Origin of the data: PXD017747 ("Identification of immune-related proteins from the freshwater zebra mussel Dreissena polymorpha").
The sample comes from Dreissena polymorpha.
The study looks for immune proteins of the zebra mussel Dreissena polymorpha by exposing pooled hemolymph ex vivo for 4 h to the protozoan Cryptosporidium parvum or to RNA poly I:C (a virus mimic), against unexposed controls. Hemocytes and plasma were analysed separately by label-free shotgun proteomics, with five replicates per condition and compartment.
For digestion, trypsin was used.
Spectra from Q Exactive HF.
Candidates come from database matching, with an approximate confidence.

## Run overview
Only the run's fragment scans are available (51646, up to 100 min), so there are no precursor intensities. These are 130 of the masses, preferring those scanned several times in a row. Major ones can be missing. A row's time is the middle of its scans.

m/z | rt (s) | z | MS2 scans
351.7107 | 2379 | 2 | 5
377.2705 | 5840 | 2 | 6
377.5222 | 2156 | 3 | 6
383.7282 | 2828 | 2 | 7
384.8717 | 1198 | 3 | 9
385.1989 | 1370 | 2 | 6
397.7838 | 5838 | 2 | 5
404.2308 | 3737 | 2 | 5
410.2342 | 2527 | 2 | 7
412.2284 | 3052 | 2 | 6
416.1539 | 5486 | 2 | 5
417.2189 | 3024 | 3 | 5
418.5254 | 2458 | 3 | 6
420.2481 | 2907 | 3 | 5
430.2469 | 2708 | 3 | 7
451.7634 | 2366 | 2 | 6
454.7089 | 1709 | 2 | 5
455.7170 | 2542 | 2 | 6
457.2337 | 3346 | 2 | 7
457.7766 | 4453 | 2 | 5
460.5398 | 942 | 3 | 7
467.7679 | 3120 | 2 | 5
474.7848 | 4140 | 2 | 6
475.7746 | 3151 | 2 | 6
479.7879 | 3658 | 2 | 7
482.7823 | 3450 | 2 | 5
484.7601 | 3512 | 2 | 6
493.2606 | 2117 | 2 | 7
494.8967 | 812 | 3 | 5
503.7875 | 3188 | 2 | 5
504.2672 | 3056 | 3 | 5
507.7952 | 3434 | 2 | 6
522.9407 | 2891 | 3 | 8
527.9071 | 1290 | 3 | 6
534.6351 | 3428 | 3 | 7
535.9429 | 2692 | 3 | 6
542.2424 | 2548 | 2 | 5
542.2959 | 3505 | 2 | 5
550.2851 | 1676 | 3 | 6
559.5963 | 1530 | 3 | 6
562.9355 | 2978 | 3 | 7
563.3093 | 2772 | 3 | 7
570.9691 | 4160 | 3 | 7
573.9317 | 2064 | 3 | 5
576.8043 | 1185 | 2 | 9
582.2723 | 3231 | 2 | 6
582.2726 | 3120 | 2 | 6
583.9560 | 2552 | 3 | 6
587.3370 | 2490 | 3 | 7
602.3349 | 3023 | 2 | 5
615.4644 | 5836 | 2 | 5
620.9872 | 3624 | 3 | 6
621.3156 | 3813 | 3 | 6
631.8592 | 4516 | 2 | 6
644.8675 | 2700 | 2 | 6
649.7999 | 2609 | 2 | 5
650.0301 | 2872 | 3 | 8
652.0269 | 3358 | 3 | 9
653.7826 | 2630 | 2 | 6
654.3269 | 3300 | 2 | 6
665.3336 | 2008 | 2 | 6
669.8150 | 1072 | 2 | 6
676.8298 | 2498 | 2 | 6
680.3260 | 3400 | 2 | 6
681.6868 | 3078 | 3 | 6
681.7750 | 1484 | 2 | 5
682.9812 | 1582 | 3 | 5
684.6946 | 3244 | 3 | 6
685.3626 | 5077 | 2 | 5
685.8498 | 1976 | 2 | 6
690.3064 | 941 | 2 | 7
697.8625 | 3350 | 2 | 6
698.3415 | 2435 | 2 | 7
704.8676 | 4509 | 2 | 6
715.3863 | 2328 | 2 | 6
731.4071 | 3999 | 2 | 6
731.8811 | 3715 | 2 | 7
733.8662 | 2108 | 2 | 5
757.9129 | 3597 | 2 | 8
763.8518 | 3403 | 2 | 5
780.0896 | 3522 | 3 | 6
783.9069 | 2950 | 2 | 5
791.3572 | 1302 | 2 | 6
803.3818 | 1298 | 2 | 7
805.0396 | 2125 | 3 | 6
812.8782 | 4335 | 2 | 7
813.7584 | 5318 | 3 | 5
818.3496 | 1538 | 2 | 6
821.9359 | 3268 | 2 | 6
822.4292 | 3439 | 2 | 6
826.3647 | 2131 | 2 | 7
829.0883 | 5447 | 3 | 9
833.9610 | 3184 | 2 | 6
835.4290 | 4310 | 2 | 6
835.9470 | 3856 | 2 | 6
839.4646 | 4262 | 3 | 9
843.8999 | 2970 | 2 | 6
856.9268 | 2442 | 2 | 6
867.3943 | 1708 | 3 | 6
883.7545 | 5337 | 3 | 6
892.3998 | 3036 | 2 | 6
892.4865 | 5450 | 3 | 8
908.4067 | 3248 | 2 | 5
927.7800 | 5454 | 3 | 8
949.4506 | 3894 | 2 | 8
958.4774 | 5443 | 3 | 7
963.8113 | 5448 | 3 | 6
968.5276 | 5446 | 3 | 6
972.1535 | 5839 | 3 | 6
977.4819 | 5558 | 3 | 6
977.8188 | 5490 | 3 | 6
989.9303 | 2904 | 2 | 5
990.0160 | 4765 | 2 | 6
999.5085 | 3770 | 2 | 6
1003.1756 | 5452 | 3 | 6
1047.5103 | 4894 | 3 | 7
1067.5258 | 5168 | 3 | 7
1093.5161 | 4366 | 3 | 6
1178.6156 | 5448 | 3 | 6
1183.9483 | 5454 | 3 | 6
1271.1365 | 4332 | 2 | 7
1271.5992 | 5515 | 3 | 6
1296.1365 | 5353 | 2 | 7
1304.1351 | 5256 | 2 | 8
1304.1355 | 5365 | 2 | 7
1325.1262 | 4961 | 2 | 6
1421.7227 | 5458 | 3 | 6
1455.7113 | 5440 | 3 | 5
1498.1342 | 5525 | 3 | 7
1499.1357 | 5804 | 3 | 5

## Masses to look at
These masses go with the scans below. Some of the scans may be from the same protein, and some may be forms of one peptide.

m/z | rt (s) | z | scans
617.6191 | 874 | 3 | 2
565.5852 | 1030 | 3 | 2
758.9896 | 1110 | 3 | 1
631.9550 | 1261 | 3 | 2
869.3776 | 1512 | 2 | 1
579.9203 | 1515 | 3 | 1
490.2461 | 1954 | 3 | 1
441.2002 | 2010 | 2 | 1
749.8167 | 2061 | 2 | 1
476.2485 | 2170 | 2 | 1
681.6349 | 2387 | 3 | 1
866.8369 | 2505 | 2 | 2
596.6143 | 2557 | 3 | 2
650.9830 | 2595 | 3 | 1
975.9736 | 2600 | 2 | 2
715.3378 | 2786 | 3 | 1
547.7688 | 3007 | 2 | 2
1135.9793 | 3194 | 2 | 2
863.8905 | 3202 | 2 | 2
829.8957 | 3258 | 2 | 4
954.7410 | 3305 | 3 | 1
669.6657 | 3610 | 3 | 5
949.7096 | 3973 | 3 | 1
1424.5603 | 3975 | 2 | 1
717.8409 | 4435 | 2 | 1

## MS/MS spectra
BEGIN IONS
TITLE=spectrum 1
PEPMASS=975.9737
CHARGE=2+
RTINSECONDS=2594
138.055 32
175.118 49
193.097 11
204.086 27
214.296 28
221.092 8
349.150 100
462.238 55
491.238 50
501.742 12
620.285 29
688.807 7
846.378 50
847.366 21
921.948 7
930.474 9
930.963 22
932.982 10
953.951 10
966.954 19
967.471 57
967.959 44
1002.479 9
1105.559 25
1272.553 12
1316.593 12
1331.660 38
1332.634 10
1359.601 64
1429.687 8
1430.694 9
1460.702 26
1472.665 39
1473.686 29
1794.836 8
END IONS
Proposed peptide: GYQIISTGERPEEVGC(+57.02)R
Match confidence: 0.99
Labelled peaks: 175.118 (y1+) | 193.097 (a2+) | 221.092 (b2+) | 349.150 (b3+) | 462.238 (b4+) | 491.238 (y4+) | 501.742 (y8++) | 620.285 (y5+) | 688.807 (y12++) | 846.378 (y7+) | 966.954 (precursor-H2O++) | 1002.479 (y8+) | 1105.559 (b10+) | 1272.553 (y11-NH3+) | 1331.660 (b12+) | 1359.601 (y12-NH3+) | 1460.702 (b13+) | 1472.665 (y13-NH3+)

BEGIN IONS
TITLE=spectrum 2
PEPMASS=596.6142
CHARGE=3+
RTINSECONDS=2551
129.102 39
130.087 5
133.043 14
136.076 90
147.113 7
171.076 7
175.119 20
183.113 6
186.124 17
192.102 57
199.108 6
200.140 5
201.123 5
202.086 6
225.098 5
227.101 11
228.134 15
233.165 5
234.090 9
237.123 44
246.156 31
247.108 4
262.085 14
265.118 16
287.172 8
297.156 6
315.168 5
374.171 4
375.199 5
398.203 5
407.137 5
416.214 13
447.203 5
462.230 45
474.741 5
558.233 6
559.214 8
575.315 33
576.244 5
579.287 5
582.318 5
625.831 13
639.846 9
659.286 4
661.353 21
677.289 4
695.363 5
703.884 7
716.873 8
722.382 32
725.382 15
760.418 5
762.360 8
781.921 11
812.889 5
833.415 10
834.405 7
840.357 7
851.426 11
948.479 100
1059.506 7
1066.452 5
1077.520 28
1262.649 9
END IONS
Proposed peptide: YTC(+57.02)TGKEPEFLSEAR
Match confidence: 0.99
Labelled peaks: 133.043 (immonium C(cam)) | 136.076 (immonium Y) | 175.119 (y1+) | 183.113 (int(LS-H2O)) | 186.124 (int(GK)) | 199.108 (int(EP-CO)) | 201.123 (int(LS)) | 227.101 (int(EP)) | 234.090 (int(TC(+57.02)-CO)) | 237.123 (a2+) | 246.156 (y2+) | 247.108 (b2-H2O+) | 262.085 (int(TC(+57.02))) | 265.118 (b2+) | 287.172 (int(TGK)) | 297.156 (int(GKE-H2O)) | 315.168 (int(GKE)) | 374.171 (int(PEF)) | 375.199 (y3+) | 407.137 (b3-H2O+) | 416.214 (int(TGKE)) | 447.203 (int(C(+57.02)TGK)) | 462.230 (y4+) | 474.741 (y8++) | 575.315 (y5+) | 722.382 (y6+) | 762.360 (y13++) | 812.889 (y14++) | 833.415 (y7-H2O+) | 834.405 (y7-NH3+) | 840.357 (b7+) | 851.426 (y7+) | 948.479 (y8+) | 1059.506 (y9-H2O+) | 1066.452 (b9+) | 1077.520 (y9+) | 1262.649 (y11+)

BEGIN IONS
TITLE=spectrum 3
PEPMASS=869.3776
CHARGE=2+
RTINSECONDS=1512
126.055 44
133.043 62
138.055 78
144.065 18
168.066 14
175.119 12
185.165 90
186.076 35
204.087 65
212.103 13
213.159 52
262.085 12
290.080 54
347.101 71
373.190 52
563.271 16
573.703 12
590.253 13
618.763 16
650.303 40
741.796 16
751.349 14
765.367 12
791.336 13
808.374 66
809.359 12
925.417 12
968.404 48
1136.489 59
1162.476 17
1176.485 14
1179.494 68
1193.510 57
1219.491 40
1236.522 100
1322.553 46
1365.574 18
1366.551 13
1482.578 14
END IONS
Proposed peptide: VIC(+57.02)EGPNC(+57.02)GTSGC(+57.02)K(+43.01)R
Match confidence: 0.90
Labelled peaks: 133.043 (immonium C(cam)) | 175.119 (y1+) | 185.165 (a2+) | 212.103 (int(PN)) | 213.159 (b2+) | 262.085 (int(C(+57.02)E-CO)) | 290.080 (int(C(+57.02)E)) | 347.101 (int(C(+57.02)EG)) | 373.190 (b3+) | 563.271 (y4+) | 590.253 (y10++) | 618.763 (y11++) | 650.303 (y5+) | 751.349 (y6+) | 808.374 (y7+) | 968.404 (y8+) | 1162.476 (y10-NH3+) | 1179.494 (y10+) | 1219.491 (y11-NH3+) | 1236.522 (y11+) | 1365.574 (y12+)

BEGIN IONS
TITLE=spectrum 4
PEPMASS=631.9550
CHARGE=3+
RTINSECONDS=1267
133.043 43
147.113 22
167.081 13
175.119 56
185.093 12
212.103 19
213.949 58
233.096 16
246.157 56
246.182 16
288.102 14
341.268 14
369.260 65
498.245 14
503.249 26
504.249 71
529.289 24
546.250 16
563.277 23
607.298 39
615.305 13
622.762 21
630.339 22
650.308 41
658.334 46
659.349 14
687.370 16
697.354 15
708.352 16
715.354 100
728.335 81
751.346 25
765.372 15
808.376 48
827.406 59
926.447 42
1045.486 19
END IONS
Relative to scan 3, this peptide measures about 156.10 Da heavier. Shared peaks include that scan's y1+, y4+, y5+, y6+ and y7+. Moved by the same mass: that scan's b2+ to 369.260 (b3+ here), b3+ to 529.289 (b4+ here).
Proposed peptide: RVIC(+57.02)EGPNC(+57.02)GTSGC(+57.02)K(+43.01)R
Match confidence: 0.90
Labelled peaks: 133.043 (immonium C(cam)) | 175.119 (y1+) | 212.103 (int(PN)) | 341.268 (a3+) | 369.260 (b3+) | 529.289 (b4+) | 546.250 (y4-NH3+) | 563.277 (y4+) | 630.339 (a5+) | 650.308 (y5+) | 658.334 (b5+) | 697.354 (b6-H2O+) | 715.354 (b6+) | 751.346 (y6+) | 808.376 (y7+) | 926.447 (b8+)

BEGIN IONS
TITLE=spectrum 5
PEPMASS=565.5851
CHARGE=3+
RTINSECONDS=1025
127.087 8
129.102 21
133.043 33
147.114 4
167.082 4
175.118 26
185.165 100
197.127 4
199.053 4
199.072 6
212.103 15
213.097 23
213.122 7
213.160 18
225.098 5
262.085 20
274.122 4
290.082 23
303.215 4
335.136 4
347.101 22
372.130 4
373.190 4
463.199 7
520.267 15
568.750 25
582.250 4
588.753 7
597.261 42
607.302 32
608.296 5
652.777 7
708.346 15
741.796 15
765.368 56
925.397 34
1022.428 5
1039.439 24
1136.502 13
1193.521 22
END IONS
Compared with scan 3, the neutral mass is about 43.01 Da lighter. Recurring here: that scan's b2+, b3+ and y1+. Moved by the same mass: scan 3's y4+ to 520.267, y5+ to 607.302, y6+ to 708.346, y7+ to 765.368, y8+ to 925.397.
Proposed peptide: VIC(+57.02)EGPNC(+57.02)GTSGC(+57.02)KR
Match confidence: 0.99
Labelled peaks: 133.043 (immonium C(cam)) | 175.118 (y1+) | 185.165 (a2+) | 212.103 (int(PN)) | 213.160 (b2+) | 262.085 (int(C(+57.02)E-CO)) | 274.122 (int(IC(+57.02))) | 290.082 (int(C(+57.02)E)) | 303.215 (y2+) | 347.101 (int(C(+57.02)EG)) | 373.190 (b3+) | 463.199 (y8++) | 520.267 (y4+) | 568.750 (y10++) | 588.753 (y11-NH3++) | 597.261 (y11++) | 607.302 (y5+) | 652.777 (y12-H2O++) | 708.346 (y6+) | 741.796 (y13++) | 765.368 (y7+) | 925.397 (y8+) | 1022.428 (y9-NH3+) | 1039.439 (y9+) | 1136.502 (y10+) | 1193.521 (y11+)

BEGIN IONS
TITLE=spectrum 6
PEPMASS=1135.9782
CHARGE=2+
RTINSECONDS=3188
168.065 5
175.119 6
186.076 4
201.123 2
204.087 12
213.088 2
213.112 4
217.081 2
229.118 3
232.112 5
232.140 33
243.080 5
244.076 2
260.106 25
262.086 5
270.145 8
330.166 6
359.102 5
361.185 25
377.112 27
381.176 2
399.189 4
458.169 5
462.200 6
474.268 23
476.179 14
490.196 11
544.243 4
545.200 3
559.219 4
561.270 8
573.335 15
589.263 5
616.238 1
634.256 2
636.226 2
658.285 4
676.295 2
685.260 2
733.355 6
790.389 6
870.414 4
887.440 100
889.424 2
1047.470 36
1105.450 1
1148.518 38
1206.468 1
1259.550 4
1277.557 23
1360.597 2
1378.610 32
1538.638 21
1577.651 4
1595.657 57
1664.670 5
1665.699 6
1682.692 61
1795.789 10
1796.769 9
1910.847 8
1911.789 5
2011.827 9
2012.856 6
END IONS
Proposed peptide: VC(+57.02)TDLSGC(+57.02)TETC(+57.02)PGC(+57.02)VIEGR
Match confidence: 0.99
Labelled peaks: 175.119 (y1+) | 201.123 (int(LS)) | 217.081 (int(TD)) | 229.118 (int(DL)) | 232.112 (a2+) | 232.140 (y2+) | 244.076 (int(C(+57.02)T-H2O)) | 260.106 (b2+) | 262.086 (int(C(+57.02)T)) | 330.166 (int(TDL)) | 359.102 (int(C(+57.02)TD-H2O)) | 361.185 (y3+) | 377.112 (int(C(+57.02)TD)) | 458.169 (b4-H2O+) | 474.268 (y4+) | 476.179 (b4+) | 490.196 (int(C(+57.02)TDL)) | 561.270 (a5+) | 573.335 (y5+) | 589.263 (b5+) | 658.285 (b6-H2O+) | 676.295 (b6+) | 790.389 (y7+) | 870.414 (y8-NH3+) | 887.440 (y8+) | 1047.470 (y9+) | 1148.518 (y10+) | 1206.468 (b11-H2O+) | 1259.550 (y11-H2O+) | 1277.557 (y11+) | 1360.597 (y12-H2O+) | 1378.610 (y12+) | 1538.638 (y13+) | 1577.651 (y14-H2O+) | 1595.657 (y14+) | 1664.670 (y15-H2O+) | 1682.692 (y15+) | 1795.789 (y16+) | 2011.827 (y18+)

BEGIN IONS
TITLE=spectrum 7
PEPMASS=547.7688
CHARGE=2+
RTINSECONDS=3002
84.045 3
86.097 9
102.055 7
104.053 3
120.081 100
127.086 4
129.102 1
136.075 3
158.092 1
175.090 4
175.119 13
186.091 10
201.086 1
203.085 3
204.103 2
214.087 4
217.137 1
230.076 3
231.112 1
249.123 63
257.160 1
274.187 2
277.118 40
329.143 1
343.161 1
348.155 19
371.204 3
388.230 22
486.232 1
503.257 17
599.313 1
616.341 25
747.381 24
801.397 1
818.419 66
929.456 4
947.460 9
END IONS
Proposed peptide: FEAMIDNVR
Match confidence: 0.99
Labelled peaks: 84.045 (immonium E-H2O) | 86.097 (immonium L/I) | 102.055 (immonium E) | 104.053 (immonium M) | 120.081 (immonium F) | 158.092 (y1-NH3+) | 175.090 (int(AM-CO)) | 175.119 (y1+) | 201.086 (int(EA)) | 203.085 (int(AM)) | 230.076 (int(DN)) | 249.123 (a2+) | 257.160 (y2-NH3+) | 274.187 (y2+) | 277.118 (b2+) | 329.143 (int(DNV)) | 343.161 (int(IDN)) | 348.155 (b3+) | 371.204 (y3-NH3+) | 388.230 (y3+) | 486.232 (y4-NH3+) | 503.257 (y4+) | 599.313 (y5-NH3+) | 616.341 (y5+) | 747.381 (y6+) | 801.397 (y7-NH3+) | 818.419 (y7+) | 929.456 (y8-H2O+) | 947.460 (y8+)

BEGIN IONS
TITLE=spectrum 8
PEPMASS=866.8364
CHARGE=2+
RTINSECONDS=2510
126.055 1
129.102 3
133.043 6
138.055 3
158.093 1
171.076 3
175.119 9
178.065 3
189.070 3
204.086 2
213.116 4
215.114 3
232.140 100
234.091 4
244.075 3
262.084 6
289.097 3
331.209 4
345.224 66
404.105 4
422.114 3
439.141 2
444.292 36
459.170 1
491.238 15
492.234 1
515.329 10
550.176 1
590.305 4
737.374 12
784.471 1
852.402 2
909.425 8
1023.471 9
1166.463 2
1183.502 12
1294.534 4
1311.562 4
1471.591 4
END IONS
Proposed peptide: C(+57.02)TC(+57.02)QC(+57.02)NGDFVC(+57.02)VGR
Match confidence: 0.99
Labelled peaks: 133.043 (a1+) | 158.093 (y1-NH3+) | 175.119 (y1+) | 215.114 (y2-NH3+) | 232.140 (y2+) | 234.091 (a2+) | 244.075 (b2-H2O+) | 262.084 (b2+) | 289.097 (int(C(+57.02)Q)) | 331.209 (y3+) | 404.105 (b3-H2O+) | 422.114 (b3+) | 491.238 (y4+) | 550.176 (b4+) | 590.305 (y5+) | 737.374 (y6+) | 852.402 (y7+) | 909.425 (y8+) | 1023.471 (y9+) | 1166.463 (y10-NH3+) | 1183.502 (y10+) | 1294.534 (y11-NH3+) | 1311.562 (y11+) | 1471.591 (y12+)

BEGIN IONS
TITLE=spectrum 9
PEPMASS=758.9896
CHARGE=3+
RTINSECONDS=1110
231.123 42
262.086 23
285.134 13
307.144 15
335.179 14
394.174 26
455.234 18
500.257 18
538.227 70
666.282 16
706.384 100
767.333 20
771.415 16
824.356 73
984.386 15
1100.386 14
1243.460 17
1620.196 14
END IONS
Proposed peptide: SKHFAVTC(+57.02)TGSDC(+57.02)GTQGSSC(+57.02)K
Match confidence: 0.99
Labelled peaks: 262.086 (int(TC(+57.02))) | 285.134 (int(HF)) | 307.144 (y2+) | 335.179 (b3-H2O+) | 394.174 (y3+) | 500.257 (b4+) | 538.227 (y5+) | 666.282 (y6+) | 767.333 (y7+) | 771.415 (b7+) | 824.356 (y8+) | 984.386 (y9+) | 1243.460 (y12+)

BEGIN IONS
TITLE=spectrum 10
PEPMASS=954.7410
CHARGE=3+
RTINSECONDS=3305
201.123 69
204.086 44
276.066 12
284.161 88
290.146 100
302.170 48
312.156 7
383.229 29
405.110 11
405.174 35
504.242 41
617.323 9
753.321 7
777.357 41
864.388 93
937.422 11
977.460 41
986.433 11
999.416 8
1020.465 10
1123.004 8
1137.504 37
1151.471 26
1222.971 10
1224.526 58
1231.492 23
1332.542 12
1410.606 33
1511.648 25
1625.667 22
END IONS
Proposed peptide: SITVC(+57.02)DESGC(+57.02)KNTGESC(+57.02)LSC(+57.02)IVDDR
Match confidence: 0.99
Labelled peaks: 201.123 (b2+) | 276.066 (int(C(+57.02)D)) | 284.161 (b3-H2O+) | 290.146 (y2+) | 302.170 (b3+) | 383.229 (b4-H2O+) | 405.110 (int(C(+57.02)DE)) | 405.174 (y3+) | 504.242 (y4+) | 617.323 (y5+) | 777.357 (y6+) | 864.388 (y7+) | 977.460 (y8+) | 1137.504 (y9+) | 1151.471 (y20++) | 1222.971 (y21-NH3++) | 1224.526 (y10+) | 1231.492 (y21++) | 1410.606 (y12+) | 1511.648 (y13+) | 1625.667 (y14+)

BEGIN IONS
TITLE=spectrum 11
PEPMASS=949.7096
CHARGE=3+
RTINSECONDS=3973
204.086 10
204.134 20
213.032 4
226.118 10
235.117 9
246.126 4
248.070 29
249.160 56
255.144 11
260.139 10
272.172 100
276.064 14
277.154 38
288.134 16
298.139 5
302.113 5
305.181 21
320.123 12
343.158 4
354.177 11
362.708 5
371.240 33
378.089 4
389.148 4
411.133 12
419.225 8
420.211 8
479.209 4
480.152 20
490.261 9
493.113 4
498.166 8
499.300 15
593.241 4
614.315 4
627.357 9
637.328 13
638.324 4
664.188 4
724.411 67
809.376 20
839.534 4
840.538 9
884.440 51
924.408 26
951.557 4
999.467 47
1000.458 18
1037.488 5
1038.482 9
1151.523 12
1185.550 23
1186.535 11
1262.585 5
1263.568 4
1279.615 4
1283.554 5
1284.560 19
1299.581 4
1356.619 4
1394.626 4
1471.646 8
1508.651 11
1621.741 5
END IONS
Proposed peptide: SC(+57.02)YSIDC(+57.02)IC(+57.02)GC(+57.02)DGNWDC(+57.02)PQQVPR
Match confidence: 0.99
Labelled peaks: 226.118 (int(PQ)) | 248.070 (b2+) | 255.144 (y2-NH3+) | 272.172 (y2+) | 276.064 (int(DC(+57.02))) | 302.113 (int(WD)) | 354.177 (int(PQQ)) | 362.708 (y6++) | 371.240 (y3+) | 378.089 (int(C(+57.02)GC(+57.02))) | 389.148 (int(IDC(+57.02))) | 411.133 (b3+) | 480.152 (b4-H2O+) | 498.166 (b4+) | 499.300 (y4+) | 593.241 (b5-H2O+) | 627.357 (y5+) | 724.411 (y6+) | 884.440 (y7+) | 999.467 (y8+) | 1185.550 (y9+) | 1299.581 (y10+) | 1356.619 (y11+) | 1471.646 (y12+)
Probably co-isolated: YILDNQNLDGDFANTGK, charge 2, m/z 949.45; its peaks: 204.134 (y2+) | 277.154 (b2+) | 305.181 (y3+) | 419.225 (y4+) | 490.261 (y5+) | 637.328 (y6+) | 809.376 (y8+) | 924.408 (y9+) | 1037.488 (y10+) | 1621.741 (y15+)

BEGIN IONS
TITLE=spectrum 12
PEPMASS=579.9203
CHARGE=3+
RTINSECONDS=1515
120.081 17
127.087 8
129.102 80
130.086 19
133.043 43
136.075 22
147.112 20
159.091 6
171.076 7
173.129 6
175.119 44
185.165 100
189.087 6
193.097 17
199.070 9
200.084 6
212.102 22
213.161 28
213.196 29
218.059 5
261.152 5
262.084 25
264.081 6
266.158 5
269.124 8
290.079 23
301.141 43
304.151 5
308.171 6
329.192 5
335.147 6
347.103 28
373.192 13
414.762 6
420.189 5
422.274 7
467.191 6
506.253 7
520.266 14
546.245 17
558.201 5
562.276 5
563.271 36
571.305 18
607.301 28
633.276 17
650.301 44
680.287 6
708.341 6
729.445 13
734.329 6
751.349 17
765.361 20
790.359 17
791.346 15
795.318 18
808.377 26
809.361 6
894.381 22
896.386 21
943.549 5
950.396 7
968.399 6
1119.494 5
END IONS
The same neutral mass as scan 3, in a different charge state and at about the same time. Recurring here: that scan's b2+, b3+, y1+, y4+, y5+, y6+, y7+ and y8+.
Proposed peptide: VIC(+57.02)EGPNC(+57.02)GTSGC(+57.02)K(+43.01)R
Match confidence: 0.90
Labelled peaks: 133.043 (immonium C(cam)) | 175.119 (y1+) | 185.165 (a2+) | 213.161 (b2+) | 269.124 (int(GPN)) | 329.192 (y2-NH3+) | 347.103 (int(C(+57.02)EG)) | 373.192 (b3+) | 506.253 (y3+) | 546.245 (y4-NH3+) | 563.271 (y4+) | 633.276 (y5-NH3+) | 650.301 (y5+) | 734.329 (y6-NH3+) | 751.349 (y6+) | 790.359 (y7-H2O+) | 791.346 (y7-NH3+) | 808.377 (y7+) | 950.396 (y8-H2O+) | 968.399 (y8+)

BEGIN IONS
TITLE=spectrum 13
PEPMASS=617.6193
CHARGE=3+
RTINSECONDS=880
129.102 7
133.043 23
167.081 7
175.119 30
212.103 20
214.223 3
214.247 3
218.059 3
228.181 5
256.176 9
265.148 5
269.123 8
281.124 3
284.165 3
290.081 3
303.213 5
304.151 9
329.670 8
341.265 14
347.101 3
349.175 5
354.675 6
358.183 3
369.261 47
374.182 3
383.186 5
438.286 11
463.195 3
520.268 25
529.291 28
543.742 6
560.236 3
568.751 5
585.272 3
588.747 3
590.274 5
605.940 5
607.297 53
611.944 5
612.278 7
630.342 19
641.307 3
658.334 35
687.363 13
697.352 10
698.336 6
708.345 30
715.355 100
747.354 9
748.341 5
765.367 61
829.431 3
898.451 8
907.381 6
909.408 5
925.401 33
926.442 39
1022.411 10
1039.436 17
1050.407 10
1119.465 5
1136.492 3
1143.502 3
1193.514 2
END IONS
Relative to scan 4, the neutral mass is about 43.01 Da lighter. Recurring here: scan 4's b3+, b4+, b5+, b6+, b8+ and y1+. Moved by the same mass: that scan's y4+ to 520.268, y5+ to 607.297, y6+ to 708.345, y7+ to 765.367.
Proposed peptide: RVIC(+57.02)EGPNC(+57.02)GTSGC(+57.02)KR
Match confidence: 0.99
Labelled peaks: 133.043 (immonium C(cam)) | 175.119 (y1+) | 212.103 (int(PN)) | 218.059 (int(C(+57.02)G)) | 228.181 (a2+) | 256.176 (b2+) | 265.148 (b4++) | 269.123 (int(GPN)) | 290.081 (int(C(+57.02)E)) | 303.213 (y2+) | 304.151 (y5++) | 329.670 (b5++) | 341.265 (a3+) | 347.101 (int(C(+57.02)EG)) | 349.175 (b6-H2O++) | 354.675 (y6++) | 358.183 (b6++) | 369.261 (b3+) | 374.182 (y7-H2O++) | 383.186 (y7++) | 520.268 (y4+) | 529.291 (b4+) | 543.742 (b9++) | 560.236 (y10-NH3++) | 568.751 (y10++) | 588.747 (y11-NH3++) | 590.274 (y5-NH3+) | 607.297 (y5+) | 611.944 (precursor-NH3+++) | 612.278 (precursor-NH3+++ 13C) | 630.342 (a5+) | 641.307 (b5-NH3+) | 658.334 (b5+) | 687.363 (a6+) | 697.352 (b6-H2O+) | 708.345 (y6+) | 715.355 (b6+) | 747.354 (y7-H2O+) | 748.341 (y7-NH3+) | 765.367 (y7+) | 898.451 (a8+) | 907.381 (y8-H2O+) | 925.401 (y8+) | 926.442 (b8+) | 1022.411 (y9-NH3+) | 1039.436 (y9+) | 1119.465 (y10-NH3+) | 1136.492 (y10+) | 1143.502 (b10+) | 1193.514 (y11+)

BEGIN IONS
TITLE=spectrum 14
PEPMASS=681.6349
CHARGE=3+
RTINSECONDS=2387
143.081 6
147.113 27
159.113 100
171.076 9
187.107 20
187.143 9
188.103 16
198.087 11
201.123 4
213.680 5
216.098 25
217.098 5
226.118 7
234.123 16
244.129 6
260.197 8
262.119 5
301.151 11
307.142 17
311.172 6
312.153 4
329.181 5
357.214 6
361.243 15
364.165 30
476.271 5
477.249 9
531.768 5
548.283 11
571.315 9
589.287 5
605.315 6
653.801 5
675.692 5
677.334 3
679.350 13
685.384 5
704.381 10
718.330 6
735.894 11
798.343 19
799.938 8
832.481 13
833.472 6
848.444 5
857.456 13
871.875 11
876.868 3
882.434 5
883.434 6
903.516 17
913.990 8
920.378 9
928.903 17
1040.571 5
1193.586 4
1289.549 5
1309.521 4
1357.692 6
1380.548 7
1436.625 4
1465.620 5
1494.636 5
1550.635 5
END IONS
Proposed peptide: SVNFC(+57.02)EEDRQTEALGC(+57.02)K
Match confidence: 0.99
Labelled peaks: 147.113 (y1+) | 159.113 (a2+) | 187.107 (b2+) | 234.123 (int(NF-CO)) | 262.119 (int(NF)) | 301.151 (b3+) | 307.142 (y2+) | 364.165 (y3+) | 477.249 (y4+) | 531.768 (y9++) | 548.283 (y5+) | 589.287 (y10++) | 653.801 (y11++) | 677.334 (y6+) | 718.330 (y12++) | 798.343 (y13++) | 871.875 (y14++) | 920.378 (y15-NH3++) | 928.903 (y15++)
Probably co-isolated: NTLDKISETHAKVEDTLK, charge 3, m/z 681.36; its peaks: 216.098 (b2+) | 260.197 (y2+) | 329.181 (b3+) | 361.243 (y3+) | 476.271 (y4+) | 605.315 (y5+) | 685.384 (b6+) | 704.381 (y6+) | 832.481 (y7+) | 903.516 (y8+) | 1040.571 (y9+) | 1357.692 (y12+)

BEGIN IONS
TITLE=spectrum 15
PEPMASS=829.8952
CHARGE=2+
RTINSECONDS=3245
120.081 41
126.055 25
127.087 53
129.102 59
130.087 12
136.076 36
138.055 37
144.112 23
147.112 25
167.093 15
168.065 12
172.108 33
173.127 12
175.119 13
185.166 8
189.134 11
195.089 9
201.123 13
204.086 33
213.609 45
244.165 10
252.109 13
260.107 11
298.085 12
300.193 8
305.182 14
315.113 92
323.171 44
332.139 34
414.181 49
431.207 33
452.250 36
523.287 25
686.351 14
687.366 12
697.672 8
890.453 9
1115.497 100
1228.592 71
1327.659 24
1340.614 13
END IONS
Proposed peptide: K(+43.01)C(+57.02)VIGENEYAFGTK
Match confidence: 0.90
Labelled peaks: 120.081 (immonium F) | 129.102 (y1-H2O+) | 130.087 (y1-NH3+) | 136.076 (immonium Y) | 144.112 (a1+) | 147.112 (y1+) | 260.107 (int(C(+57.02)V)) | 305.182 (y3+) | 315.113 (b2-NH3+) | 332.139 (b2+) | 414.181 (b3-NH3+) | 431.207 (b3+) | 452.250 (y4+) | 523.287 (y5+) | 686.351 (y6+) | 1115.497 (y10+) | 1228.592 (y11+) | 1327.659 (y12+)

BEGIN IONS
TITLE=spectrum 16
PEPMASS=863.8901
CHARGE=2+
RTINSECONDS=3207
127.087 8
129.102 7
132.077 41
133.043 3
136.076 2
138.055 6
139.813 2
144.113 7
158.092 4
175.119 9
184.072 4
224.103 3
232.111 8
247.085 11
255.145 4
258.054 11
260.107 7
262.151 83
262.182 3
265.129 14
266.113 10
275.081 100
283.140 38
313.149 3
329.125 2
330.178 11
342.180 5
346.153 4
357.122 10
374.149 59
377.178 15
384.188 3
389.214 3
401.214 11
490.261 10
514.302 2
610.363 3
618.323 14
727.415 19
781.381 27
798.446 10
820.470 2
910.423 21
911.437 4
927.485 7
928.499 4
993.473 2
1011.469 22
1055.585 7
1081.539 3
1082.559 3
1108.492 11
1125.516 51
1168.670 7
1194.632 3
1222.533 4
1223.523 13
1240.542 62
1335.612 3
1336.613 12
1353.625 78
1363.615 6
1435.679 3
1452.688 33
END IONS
Proposed peptide: NC(+57.02)VLDNTEYQLDSR
Match confidence: 0.99
Labelled peaks: 133.043 (immonium C(cam)) | 136.076 (immonium Y) | 158.092 (y1-NH3+) | 175.119 (y1+) | 232.111 (int(C(+57.02)V-CO)) | 247.085 (a2+) | 258.054 (b2-NH3+) | 260.107 (int(C(+57.02)V)) | 262.151 (y2+) | 275.081 (b2+) | 346.153 (a3+) | 357.122 (b3-NH3+) | 374.149 (b3+) | 377.178 (y3+) | 490.261 (y4+) | 618.323 (y5+) | 781.381 (y6+) | 910.423 (y7+) | 1011.469 (y8+) | 1108.492 (y9-NH3+) | 1125.516 (y9+) | 1222.533 (y10-H2O+) | 1223.523 (y10-NH3+) | 1240.542 (y10+) | 1335.612 (y11-H2O+) | 1353.625 (y11+) | 1435.679 (y12-NH3+) | 1452.688 (y12+)

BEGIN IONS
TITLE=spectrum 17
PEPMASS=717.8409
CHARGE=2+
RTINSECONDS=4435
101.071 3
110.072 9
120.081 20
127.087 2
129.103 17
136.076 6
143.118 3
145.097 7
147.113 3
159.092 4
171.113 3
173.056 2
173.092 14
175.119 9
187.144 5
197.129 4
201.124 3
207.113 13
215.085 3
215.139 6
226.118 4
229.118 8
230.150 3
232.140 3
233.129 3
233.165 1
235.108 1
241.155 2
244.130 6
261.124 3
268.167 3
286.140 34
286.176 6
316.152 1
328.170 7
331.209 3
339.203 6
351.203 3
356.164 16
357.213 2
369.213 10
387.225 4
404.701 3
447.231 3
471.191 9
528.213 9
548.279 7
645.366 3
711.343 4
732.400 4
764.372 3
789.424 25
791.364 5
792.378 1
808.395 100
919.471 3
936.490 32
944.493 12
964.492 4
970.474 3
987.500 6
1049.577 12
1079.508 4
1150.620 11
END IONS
Proposed peptide: C(+39.99)VIDGVPYTGNTR
Match confidence: 0.70
Labelled peaks: 136.076 (immonium Y) | 175.119 (y1+) | 215.085 (a2+) | 286.140 (int(IDG)) | 328.170 (a3+) | 356.164 (b3+) | 404.701 (y7++) | 447.231 (y4+) | 471.191 (b4+) | 528.213 (b5+) | 548.279 (y5+) | 711.343 (y6+) | 791.364 (y7-NH3+) | 808.395 (y7+) | 964.492 (y9+) | 1079.508 (y10+)

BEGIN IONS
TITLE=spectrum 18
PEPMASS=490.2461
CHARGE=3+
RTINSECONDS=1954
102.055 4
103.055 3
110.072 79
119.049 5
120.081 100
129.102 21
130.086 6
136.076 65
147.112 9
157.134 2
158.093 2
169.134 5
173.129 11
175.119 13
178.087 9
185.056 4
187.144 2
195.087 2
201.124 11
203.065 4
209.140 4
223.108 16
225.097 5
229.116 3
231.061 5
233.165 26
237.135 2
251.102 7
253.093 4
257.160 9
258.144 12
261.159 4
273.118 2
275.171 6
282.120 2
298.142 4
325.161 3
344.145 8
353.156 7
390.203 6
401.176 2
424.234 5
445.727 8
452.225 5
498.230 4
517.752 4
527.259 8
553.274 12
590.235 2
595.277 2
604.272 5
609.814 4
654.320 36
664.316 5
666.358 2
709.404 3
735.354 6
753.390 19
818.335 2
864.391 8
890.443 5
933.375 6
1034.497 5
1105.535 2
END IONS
Proposed peptide: YSIAGSHVYTSGAR
Match confidence: 0.99
Labelled peaks: 110.072 (immonium H) | 136.076 (immonium Y) | 158.093 (y1-NH3+) | 173.129 (int(SI-CO)) | 175.119 (y1+) | 201.124 (int(SI)) | 209.140 (int(HV-CO)) | 223.108 (a2+) | 225.097 (int(SH)) | 237.135 (int(HV)) | 251.102 (b2+) | 282.120 (int(GSH)) | 353.156 (int(AGSH)) | 445.727 (y8++) | 517.752 (y10++) | 553.274 (y11++) | 609.814 (y12++) | 654.320 (y6+) | 753.390 (y7+) | 890.443 (y8+) | 1034.497 (y10+) | 1105.535 (y11+)

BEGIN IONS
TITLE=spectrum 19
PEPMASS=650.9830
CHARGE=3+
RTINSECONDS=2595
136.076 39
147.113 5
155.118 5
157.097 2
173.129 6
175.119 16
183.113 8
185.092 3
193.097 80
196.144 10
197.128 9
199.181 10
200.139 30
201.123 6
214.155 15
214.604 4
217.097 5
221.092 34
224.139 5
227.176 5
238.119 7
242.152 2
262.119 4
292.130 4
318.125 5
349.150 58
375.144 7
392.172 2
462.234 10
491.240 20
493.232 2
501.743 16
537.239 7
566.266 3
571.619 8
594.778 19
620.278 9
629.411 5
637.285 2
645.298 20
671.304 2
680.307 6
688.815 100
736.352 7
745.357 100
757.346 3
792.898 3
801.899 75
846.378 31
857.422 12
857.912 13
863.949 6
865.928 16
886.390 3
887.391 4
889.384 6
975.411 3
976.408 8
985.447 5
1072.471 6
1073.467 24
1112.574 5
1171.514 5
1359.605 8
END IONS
The same neutral mass as scan 1, in a different charge state and at about the same time. Shared peaks include scan 1's b3+, b4+, y1+, y4+, y5+, y7+, y8++ and y12++.
Proposed peptide: GYQIISTGERPEEVGC(+57.02)R
Match confidence: 0.99
Labelled peaks: 136.076 (immonium Y) | 157.097 (int(VG)) | 173.129 (int(IS-CO)) | 175.119 (y1+) | 183.113 (int(IS-H2O)) | 193.097 (a2+) | 199.181 (int(II-CO)) | 201.123 (int(IS)) | 214.155 (int(QI-CO)) | 221.092 (b2+) | 227.176 (int(II)) | 242.152 (int(QI)) | 292.130 (int(YQ)) | 318.125 (y2-NH3+) | 349.150 (b3+) | 375.144 (y3-NH3+) | 392.172 (y3+) | 462.234 (b4+) | 491.240 (y4+) | 493.232 (y8-NH3++) | 501.743 (y8++) | 566.266 (y9++) | 594.778 (y10++) | 620.278 (y5+) | 645.298 (y11++) | 680.307 (y12-NH3++) | 688.815 (y12++) | 736.352 (y13-H2O++) | 745.357 (y13++) | 792.898 (y14-H2O++) | 801.899 (y14++) | 846.378 (y7+) | 857.422 (y15-NH3++) | 865.928 (y15++) | 985.447 (y8-NH3+) | 1171.514 (y10-NH3+) | 1359.605 (y12-NH3+)

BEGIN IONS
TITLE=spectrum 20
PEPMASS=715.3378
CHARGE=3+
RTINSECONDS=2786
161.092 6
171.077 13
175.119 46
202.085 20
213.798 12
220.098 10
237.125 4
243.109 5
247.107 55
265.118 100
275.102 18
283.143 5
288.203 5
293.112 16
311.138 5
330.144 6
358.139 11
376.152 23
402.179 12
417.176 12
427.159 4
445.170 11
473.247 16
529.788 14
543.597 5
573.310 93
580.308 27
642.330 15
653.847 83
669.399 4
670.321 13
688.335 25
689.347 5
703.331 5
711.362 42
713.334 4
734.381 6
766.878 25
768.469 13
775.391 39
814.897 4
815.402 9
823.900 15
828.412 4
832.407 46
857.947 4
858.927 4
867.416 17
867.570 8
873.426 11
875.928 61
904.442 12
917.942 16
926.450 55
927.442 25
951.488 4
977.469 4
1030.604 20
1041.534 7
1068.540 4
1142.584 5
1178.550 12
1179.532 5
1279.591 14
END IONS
Proposed peptide: EYTSNQDFTLTRN(+0.98)GNNIR
Match confidence: 0.98
Labelled peaks: 175.119 (y1+) | 243.109 (int(NQ)) | 265.118 (a2+) | 275.102 (b2-H2O+) | 288.203 (y2+) | 293.112 (b2+) | 376.152 (b3-H2O+) | 445.170 (int(SNQD)) | 473.247 (y8++) | 529.788 (y9++) | 573.310 (y5+) | 580.308 (y10++) | 653.847 (y11++) | 688.335 (y6+) | 711.362 (y12++) | 766.878 (y13-NH3++) | 775.391 (y13++) | 823.900 (y14-NH3++) | 832.407 (y14++) | 867.416 (y15-NH3++) | 875.928 (y15++) | 917.942 (y16-NH3++) | 926.450 (y16++) | 1041.534 (y9-NH3+) | 1142.584 (y10-NH3+)

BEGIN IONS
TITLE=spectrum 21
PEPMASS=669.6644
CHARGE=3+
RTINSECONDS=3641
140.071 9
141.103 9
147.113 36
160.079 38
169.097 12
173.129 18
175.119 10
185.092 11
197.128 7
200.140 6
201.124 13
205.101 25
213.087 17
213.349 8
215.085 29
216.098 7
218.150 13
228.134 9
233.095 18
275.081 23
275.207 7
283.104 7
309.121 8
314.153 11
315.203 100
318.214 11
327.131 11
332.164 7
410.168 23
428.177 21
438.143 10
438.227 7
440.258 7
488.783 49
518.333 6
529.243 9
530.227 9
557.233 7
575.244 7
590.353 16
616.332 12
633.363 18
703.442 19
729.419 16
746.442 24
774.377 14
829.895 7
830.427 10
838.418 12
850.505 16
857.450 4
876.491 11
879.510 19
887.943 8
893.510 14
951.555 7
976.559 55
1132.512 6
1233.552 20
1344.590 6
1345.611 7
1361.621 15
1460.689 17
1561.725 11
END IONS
Proposed peptide: MTVQTC(+57.02)DRPDLIFDPAK
Match confidence: 0.90
Labelled peaks: 147.113 (y1+) | 200.140 (y2-H2O+) | 201.124 (y2-NH3+) | 205.101 (a2+) | 215.085 (b2-H2O+) | 218.150 (y2+) | 233.095 (b2+) | 314.153 (b3-H2O+) | 315.203 (y3+) | 332.164 (b3+) | 774.377 (y13++) | 829.895 (y14-NH3++) | 838.418 (y14++) | 887.943 (y15++)

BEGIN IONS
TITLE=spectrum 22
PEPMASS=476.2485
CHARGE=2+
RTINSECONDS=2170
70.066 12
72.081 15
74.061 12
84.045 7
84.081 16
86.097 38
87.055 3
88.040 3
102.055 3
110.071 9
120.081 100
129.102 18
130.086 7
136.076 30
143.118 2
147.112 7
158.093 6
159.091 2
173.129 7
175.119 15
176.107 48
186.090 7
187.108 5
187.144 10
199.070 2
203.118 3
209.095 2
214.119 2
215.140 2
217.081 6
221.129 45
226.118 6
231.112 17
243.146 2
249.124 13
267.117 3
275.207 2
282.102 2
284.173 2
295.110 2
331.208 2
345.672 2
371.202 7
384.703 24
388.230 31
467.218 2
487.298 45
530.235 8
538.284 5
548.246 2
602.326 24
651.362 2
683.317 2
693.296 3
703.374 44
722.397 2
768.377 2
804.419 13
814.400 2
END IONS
Proposed peptide: FTTDVGGVR
Match confidence: 0.99
Labelled peaks: 72.081 (immonium V) | 74.061 (immonium T) | 88.040 (immonium D) | 120.081 (immonium F) | 158.093 (y1-NH3+) | 175.119 (y1+) | 199.070 (int(TD-H2O)) | 214.119 (int(VGG)) | 217.081 (int(TD)) | 221.129 (a2+) | 231.112 (b2-H2O+) | 249.124 (b2+) | 331.208 (y3+) | 371.202 (y4-NH3+) | 388.230 (y4+) | 487.298 (y5+) | 602.326 (y6+) | 703.374 (y7+) | 804.419 (y8+)

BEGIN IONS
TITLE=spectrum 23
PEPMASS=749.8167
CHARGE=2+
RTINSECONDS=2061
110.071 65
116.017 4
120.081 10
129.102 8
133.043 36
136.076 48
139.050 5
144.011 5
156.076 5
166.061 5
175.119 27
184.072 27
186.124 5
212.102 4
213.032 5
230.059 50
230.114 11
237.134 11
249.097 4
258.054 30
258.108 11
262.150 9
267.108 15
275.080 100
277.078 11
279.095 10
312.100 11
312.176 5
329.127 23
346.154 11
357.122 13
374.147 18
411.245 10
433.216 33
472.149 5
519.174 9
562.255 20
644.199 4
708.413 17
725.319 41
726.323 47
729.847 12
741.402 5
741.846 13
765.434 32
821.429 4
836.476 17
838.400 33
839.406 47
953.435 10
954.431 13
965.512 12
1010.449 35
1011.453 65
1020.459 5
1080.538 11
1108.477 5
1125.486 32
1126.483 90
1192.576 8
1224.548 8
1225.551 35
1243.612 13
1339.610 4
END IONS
Proposed peptide: C(+57.02)NVDGDIYEGNSR
Match confidence: 0.99
Labelled peaks: 133.043 (a1+) | 136.076 (immonium Y) | 175.119 (y1+) | 258.054 (b2-NH3+) | 262.150 (y2+) | 275.080 (b2+) | 346.154 (a3+) | 357.122 (b3-NH3+) | 374.147 (b3+) | 433.216 (y4+) | 472.149 (b4-NH3+) | 562.255 (y5+) | 644.199 (b6-NH3+) | 725.319 (y6+) | 838.400 (y7+) | 953.435 (y8+) | 1010.449 (y9+) | 1125.486 (y10+) | 1224.548 (y11+)

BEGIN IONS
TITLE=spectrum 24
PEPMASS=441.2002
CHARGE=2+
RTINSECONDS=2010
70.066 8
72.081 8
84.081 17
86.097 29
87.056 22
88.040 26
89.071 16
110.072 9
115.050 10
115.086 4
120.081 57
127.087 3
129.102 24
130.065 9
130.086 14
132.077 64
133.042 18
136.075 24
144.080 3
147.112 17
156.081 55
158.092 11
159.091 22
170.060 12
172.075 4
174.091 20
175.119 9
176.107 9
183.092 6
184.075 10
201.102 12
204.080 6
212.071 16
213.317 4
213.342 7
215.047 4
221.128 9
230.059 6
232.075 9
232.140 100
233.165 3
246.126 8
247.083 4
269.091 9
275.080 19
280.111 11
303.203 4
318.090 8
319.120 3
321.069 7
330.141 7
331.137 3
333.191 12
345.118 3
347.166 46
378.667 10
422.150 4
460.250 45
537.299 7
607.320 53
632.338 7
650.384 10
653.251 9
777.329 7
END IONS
Proposed peptide: NC(+57.02)FIDGR
Match confidence: 0.99
Labelled peaks: 86.097 (immonium L/I) | 87.056 (a1+) | 88.040 (immonium D) | 120.081 (immonium F) | 133.042 (immonium C(cam)) | 158.092 (y1-NH3+) | 175.119 (y1+) | 232.140 (y2+) | 247.083 (a2+) | 275.080 (b2+) | 330.141 (y3-NH3+) | 347.166 (y3+) | 422.150 (b3+) | 460.250 (y4+) | 607.320 (y5+)

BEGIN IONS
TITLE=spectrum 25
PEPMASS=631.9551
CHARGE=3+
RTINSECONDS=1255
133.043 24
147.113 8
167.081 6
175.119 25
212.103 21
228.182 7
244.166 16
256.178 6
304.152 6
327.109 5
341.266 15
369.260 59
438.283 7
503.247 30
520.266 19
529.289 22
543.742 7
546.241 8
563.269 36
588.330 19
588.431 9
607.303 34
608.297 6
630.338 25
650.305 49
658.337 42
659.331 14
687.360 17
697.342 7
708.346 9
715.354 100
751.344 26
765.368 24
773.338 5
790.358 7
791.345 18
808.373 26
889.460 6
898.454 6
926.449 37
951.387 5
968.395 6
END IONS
Same precursor as scan 4 and at about the same time. Recurring here: scan 4's b5+, b6+, b8+, y1+, y4+, y5+, y6+ and y7+.
Proposed peptide: RVIC(+57.02)EGPNC(+57.02)GTSGC(+57.02)K(+43.01)R
Match confidence: 0.90
Labelled peaks: 133.043 (immonium C(cam)) | 175.119 (y1+) | 212.103 (int(PN)) | 228.182 (a2+) | 256.178 (b2+) | 341.266 (a3+) | 369.260 (b3+) | 529.289 (b4+) | 543.742 (b9++) | 546.241 (y4-NH3+) | 563.269 (y4+) | 630.338 (a5+) | 650.305 (y5+) | 658.337 (b5+) | 687.360 (a6+) | 697.342 (b6-H2O+) | 715.354 (b6+) | 751.344 (y6+) | 790.358 (y7-H2O+) | 791.345 (y7-NH3+) | 808.373 (y7+) | 898.454 (a8+) | 926.449 (b8+) | 951.387 (y8-NH3+) | 968.395 (y8+)

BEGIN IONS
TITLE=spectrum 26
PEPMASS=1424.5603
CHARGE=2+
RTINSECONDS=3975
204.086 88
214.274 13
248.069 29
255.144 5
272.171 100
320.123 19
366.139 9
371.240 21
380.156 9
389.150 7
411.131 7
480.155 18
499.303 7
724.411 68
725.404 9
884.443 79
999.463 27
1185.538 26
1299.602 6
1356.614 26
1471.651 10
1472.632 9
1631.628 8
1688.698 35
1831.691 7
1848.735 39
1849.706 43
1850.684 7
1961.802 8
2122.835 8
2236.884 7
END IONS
Proposed peptide: SC(+57.02)YSIDC(+57.02)IC(+57.02)GC(+57.02)DGNWDC(+57.02)PQQVPR at M+1
Match confidence: 0.99
Labelled peaks: 248.069 (b2+) | 255.144 (y2-NH3+) | 272.171 (y2+) | 371.240 (y3+) | 389.150 (int(IDC(+57.02))) | 411.131 (b3+) | 480.155 (b4-H2O+) | 499.303 (y4+) | 724.411 (y6+) | 884.443 (y7+) | 999.463 (y8+) | 1185.538 (y9+) | 1299.602 (y10+) | 1356.614 (y11+) | 1471.651 (y12+) | 1688.698 (y14+) | 1831.691 (y15-NH3+) | 1848.735 (y15+) | 1961.802 (y16+) | 2236.884 (y18+)

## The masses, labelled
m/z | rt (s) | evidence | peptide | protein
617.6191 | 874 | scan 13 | RVIC(+57.02)EGPNC(+57.02)GTSGC(+57.02)KR | Uncharacterized protein (A0A9D4RH80)
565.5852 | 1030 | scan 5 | VIC(+57.02)EGPNC(+57.02)GTSGC(+57.02)KR | Uncharacterized protein (A0A9D4RH80)
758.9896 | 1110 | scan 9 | SKHFAVTC(+57.02)TGSDC(+57.02)GTQGSSC(+57.02)K | Uncharacterized protein (A0A9D4RH80)
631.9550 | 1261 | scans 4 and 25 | RVIC(+57.02)EGPNC(+57.02)GTSGC(+57.02)K(+43.01)R | Uncharacterized protein (A0A9D4RH80)
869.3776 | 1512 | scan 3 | VIC(+57.02)EGPNC(+57.02)GTSGC(+57.02)K(+43.01)R | Uncharacterized protein (A0A9D4RH80)
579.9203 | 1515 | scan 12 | VIC(+57.02)EGPNC(+57.02)GTSGC(+57.02)K(+43.01)R | Uncharacterized protein (A0A9D4RH80)
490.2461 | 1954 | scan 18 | YSIAGSHVYTSGAR | Uncharacterized protein (A0A9D4RH80)
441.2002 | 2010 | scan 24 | NC(+57.02)FIDGR | Uncharacterized protein (A0A9D4RH80)
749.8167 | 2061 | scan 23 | C(+57.02)NVDGDIYEGNSR | Uncharacterized protein (A0A9D4RH80)
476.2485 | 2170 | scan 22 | FTTDVGGVR | Uncharacterized protein (A0A9D4RH80)
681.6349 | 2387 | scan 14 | SVNFC(+57.02)EEDRQTEALGC(+57.02)K | Uncharacterized protein (A0A9D4RH80)
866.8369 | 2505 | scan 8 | C(+57.02)TC(+57.02)QC(+57.02)NGDFVC(+57.02)VGR | Uncharacterized protein (A0A9D4RH80)
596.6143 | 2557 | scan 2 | YTC(+57.02)TGKEPEFLSEAR | Uncharacterized protein (A0A9D4RH80)
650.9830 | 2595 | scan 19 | GYQIISTGERPEEVGC(+57.02)R | Uncharacterized protein (A0A9D4RH80)
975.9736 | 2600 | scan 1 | GYQIISTGERPEEVGC(+57.02)R | Uncharacterized protein (A0A9D4RH80)
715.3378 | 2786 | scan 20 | EYTSNQDFTLTRN(+0.98)GNNIR | Uncharacterized protein (A0A9D4RH80)
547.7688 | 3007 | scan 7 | FEAMIDNVR | Uncharacterized protein (A0A9D4RH80)
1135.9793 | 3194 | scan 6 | VC(+57.02)TDLSGC(+57.02)TETC(+57.02)PGC(+57.02)VIEGR | Uncharacterized protein (A0A9D4RH80)
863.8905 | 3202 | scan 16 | NC(+57.02)VLDNTEYQLDSR | Uncharacterized protein (A0A9D4RH80)
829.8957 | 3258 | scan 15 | K(+43.01)C(+57.02)VIGENEYAFGTK | Uncharacterized protein (A0A9D4RH80)
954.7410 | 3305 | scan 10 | SITVC(+57.02)DESGC(+57.02)KNTGESC(+57.02)LSC(+57.02)IVDDR | Uncharacterized protein (A0A9D4RH80)
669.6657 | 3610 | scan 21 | MTVQTC(+57.02)DRPDLIFDPAK | Uncharacterized protein (A0A9D4RH80)
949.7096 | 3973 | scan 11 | SC(+57.02)YSIDC(+57.02)IC(+57.02)GC(+57.02)DGNWDC(+57.02)PQQVPR | Uncharacterized protein (A0A9D4RH80)
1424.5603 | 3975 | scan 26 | SC(+57.02)YSIDC(+57.02)IC(+57.02)GC(+57.02)DGNWDC(+57.02)PQQVPR at M+1 | Uncharacterized protein (A0A9D4RH80)
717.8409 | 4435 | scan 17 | C(+39.99)VIDGVPYTGNTR (uncertain) | Uncharacterized protein (A0A9D4RH80), if the peptide is right

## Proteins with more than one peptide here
- Scans 1, 2, 3, 4, 5, 6, 7, 8, 9, 10, 11, 12, 13, 14, 15, 16, 18, 19, 20, 21, 22, 23, 24, 25 and 26: 19 peptides of Uncharacterized protein (DPMN_031324, A0A9D4RH80). These scans cover residues 1944-1963, 2029-2037, 2114-2138, 2171-2186, 2242-2255, 2330-2350, 2352-2364, 2388-2404, 2449-2487, 2513-2521, 2576-2613, 2618-2631, 2758-2774, 2779-2792 and 3010-3026 of its 3067 residues. Scan 17 may belong here too.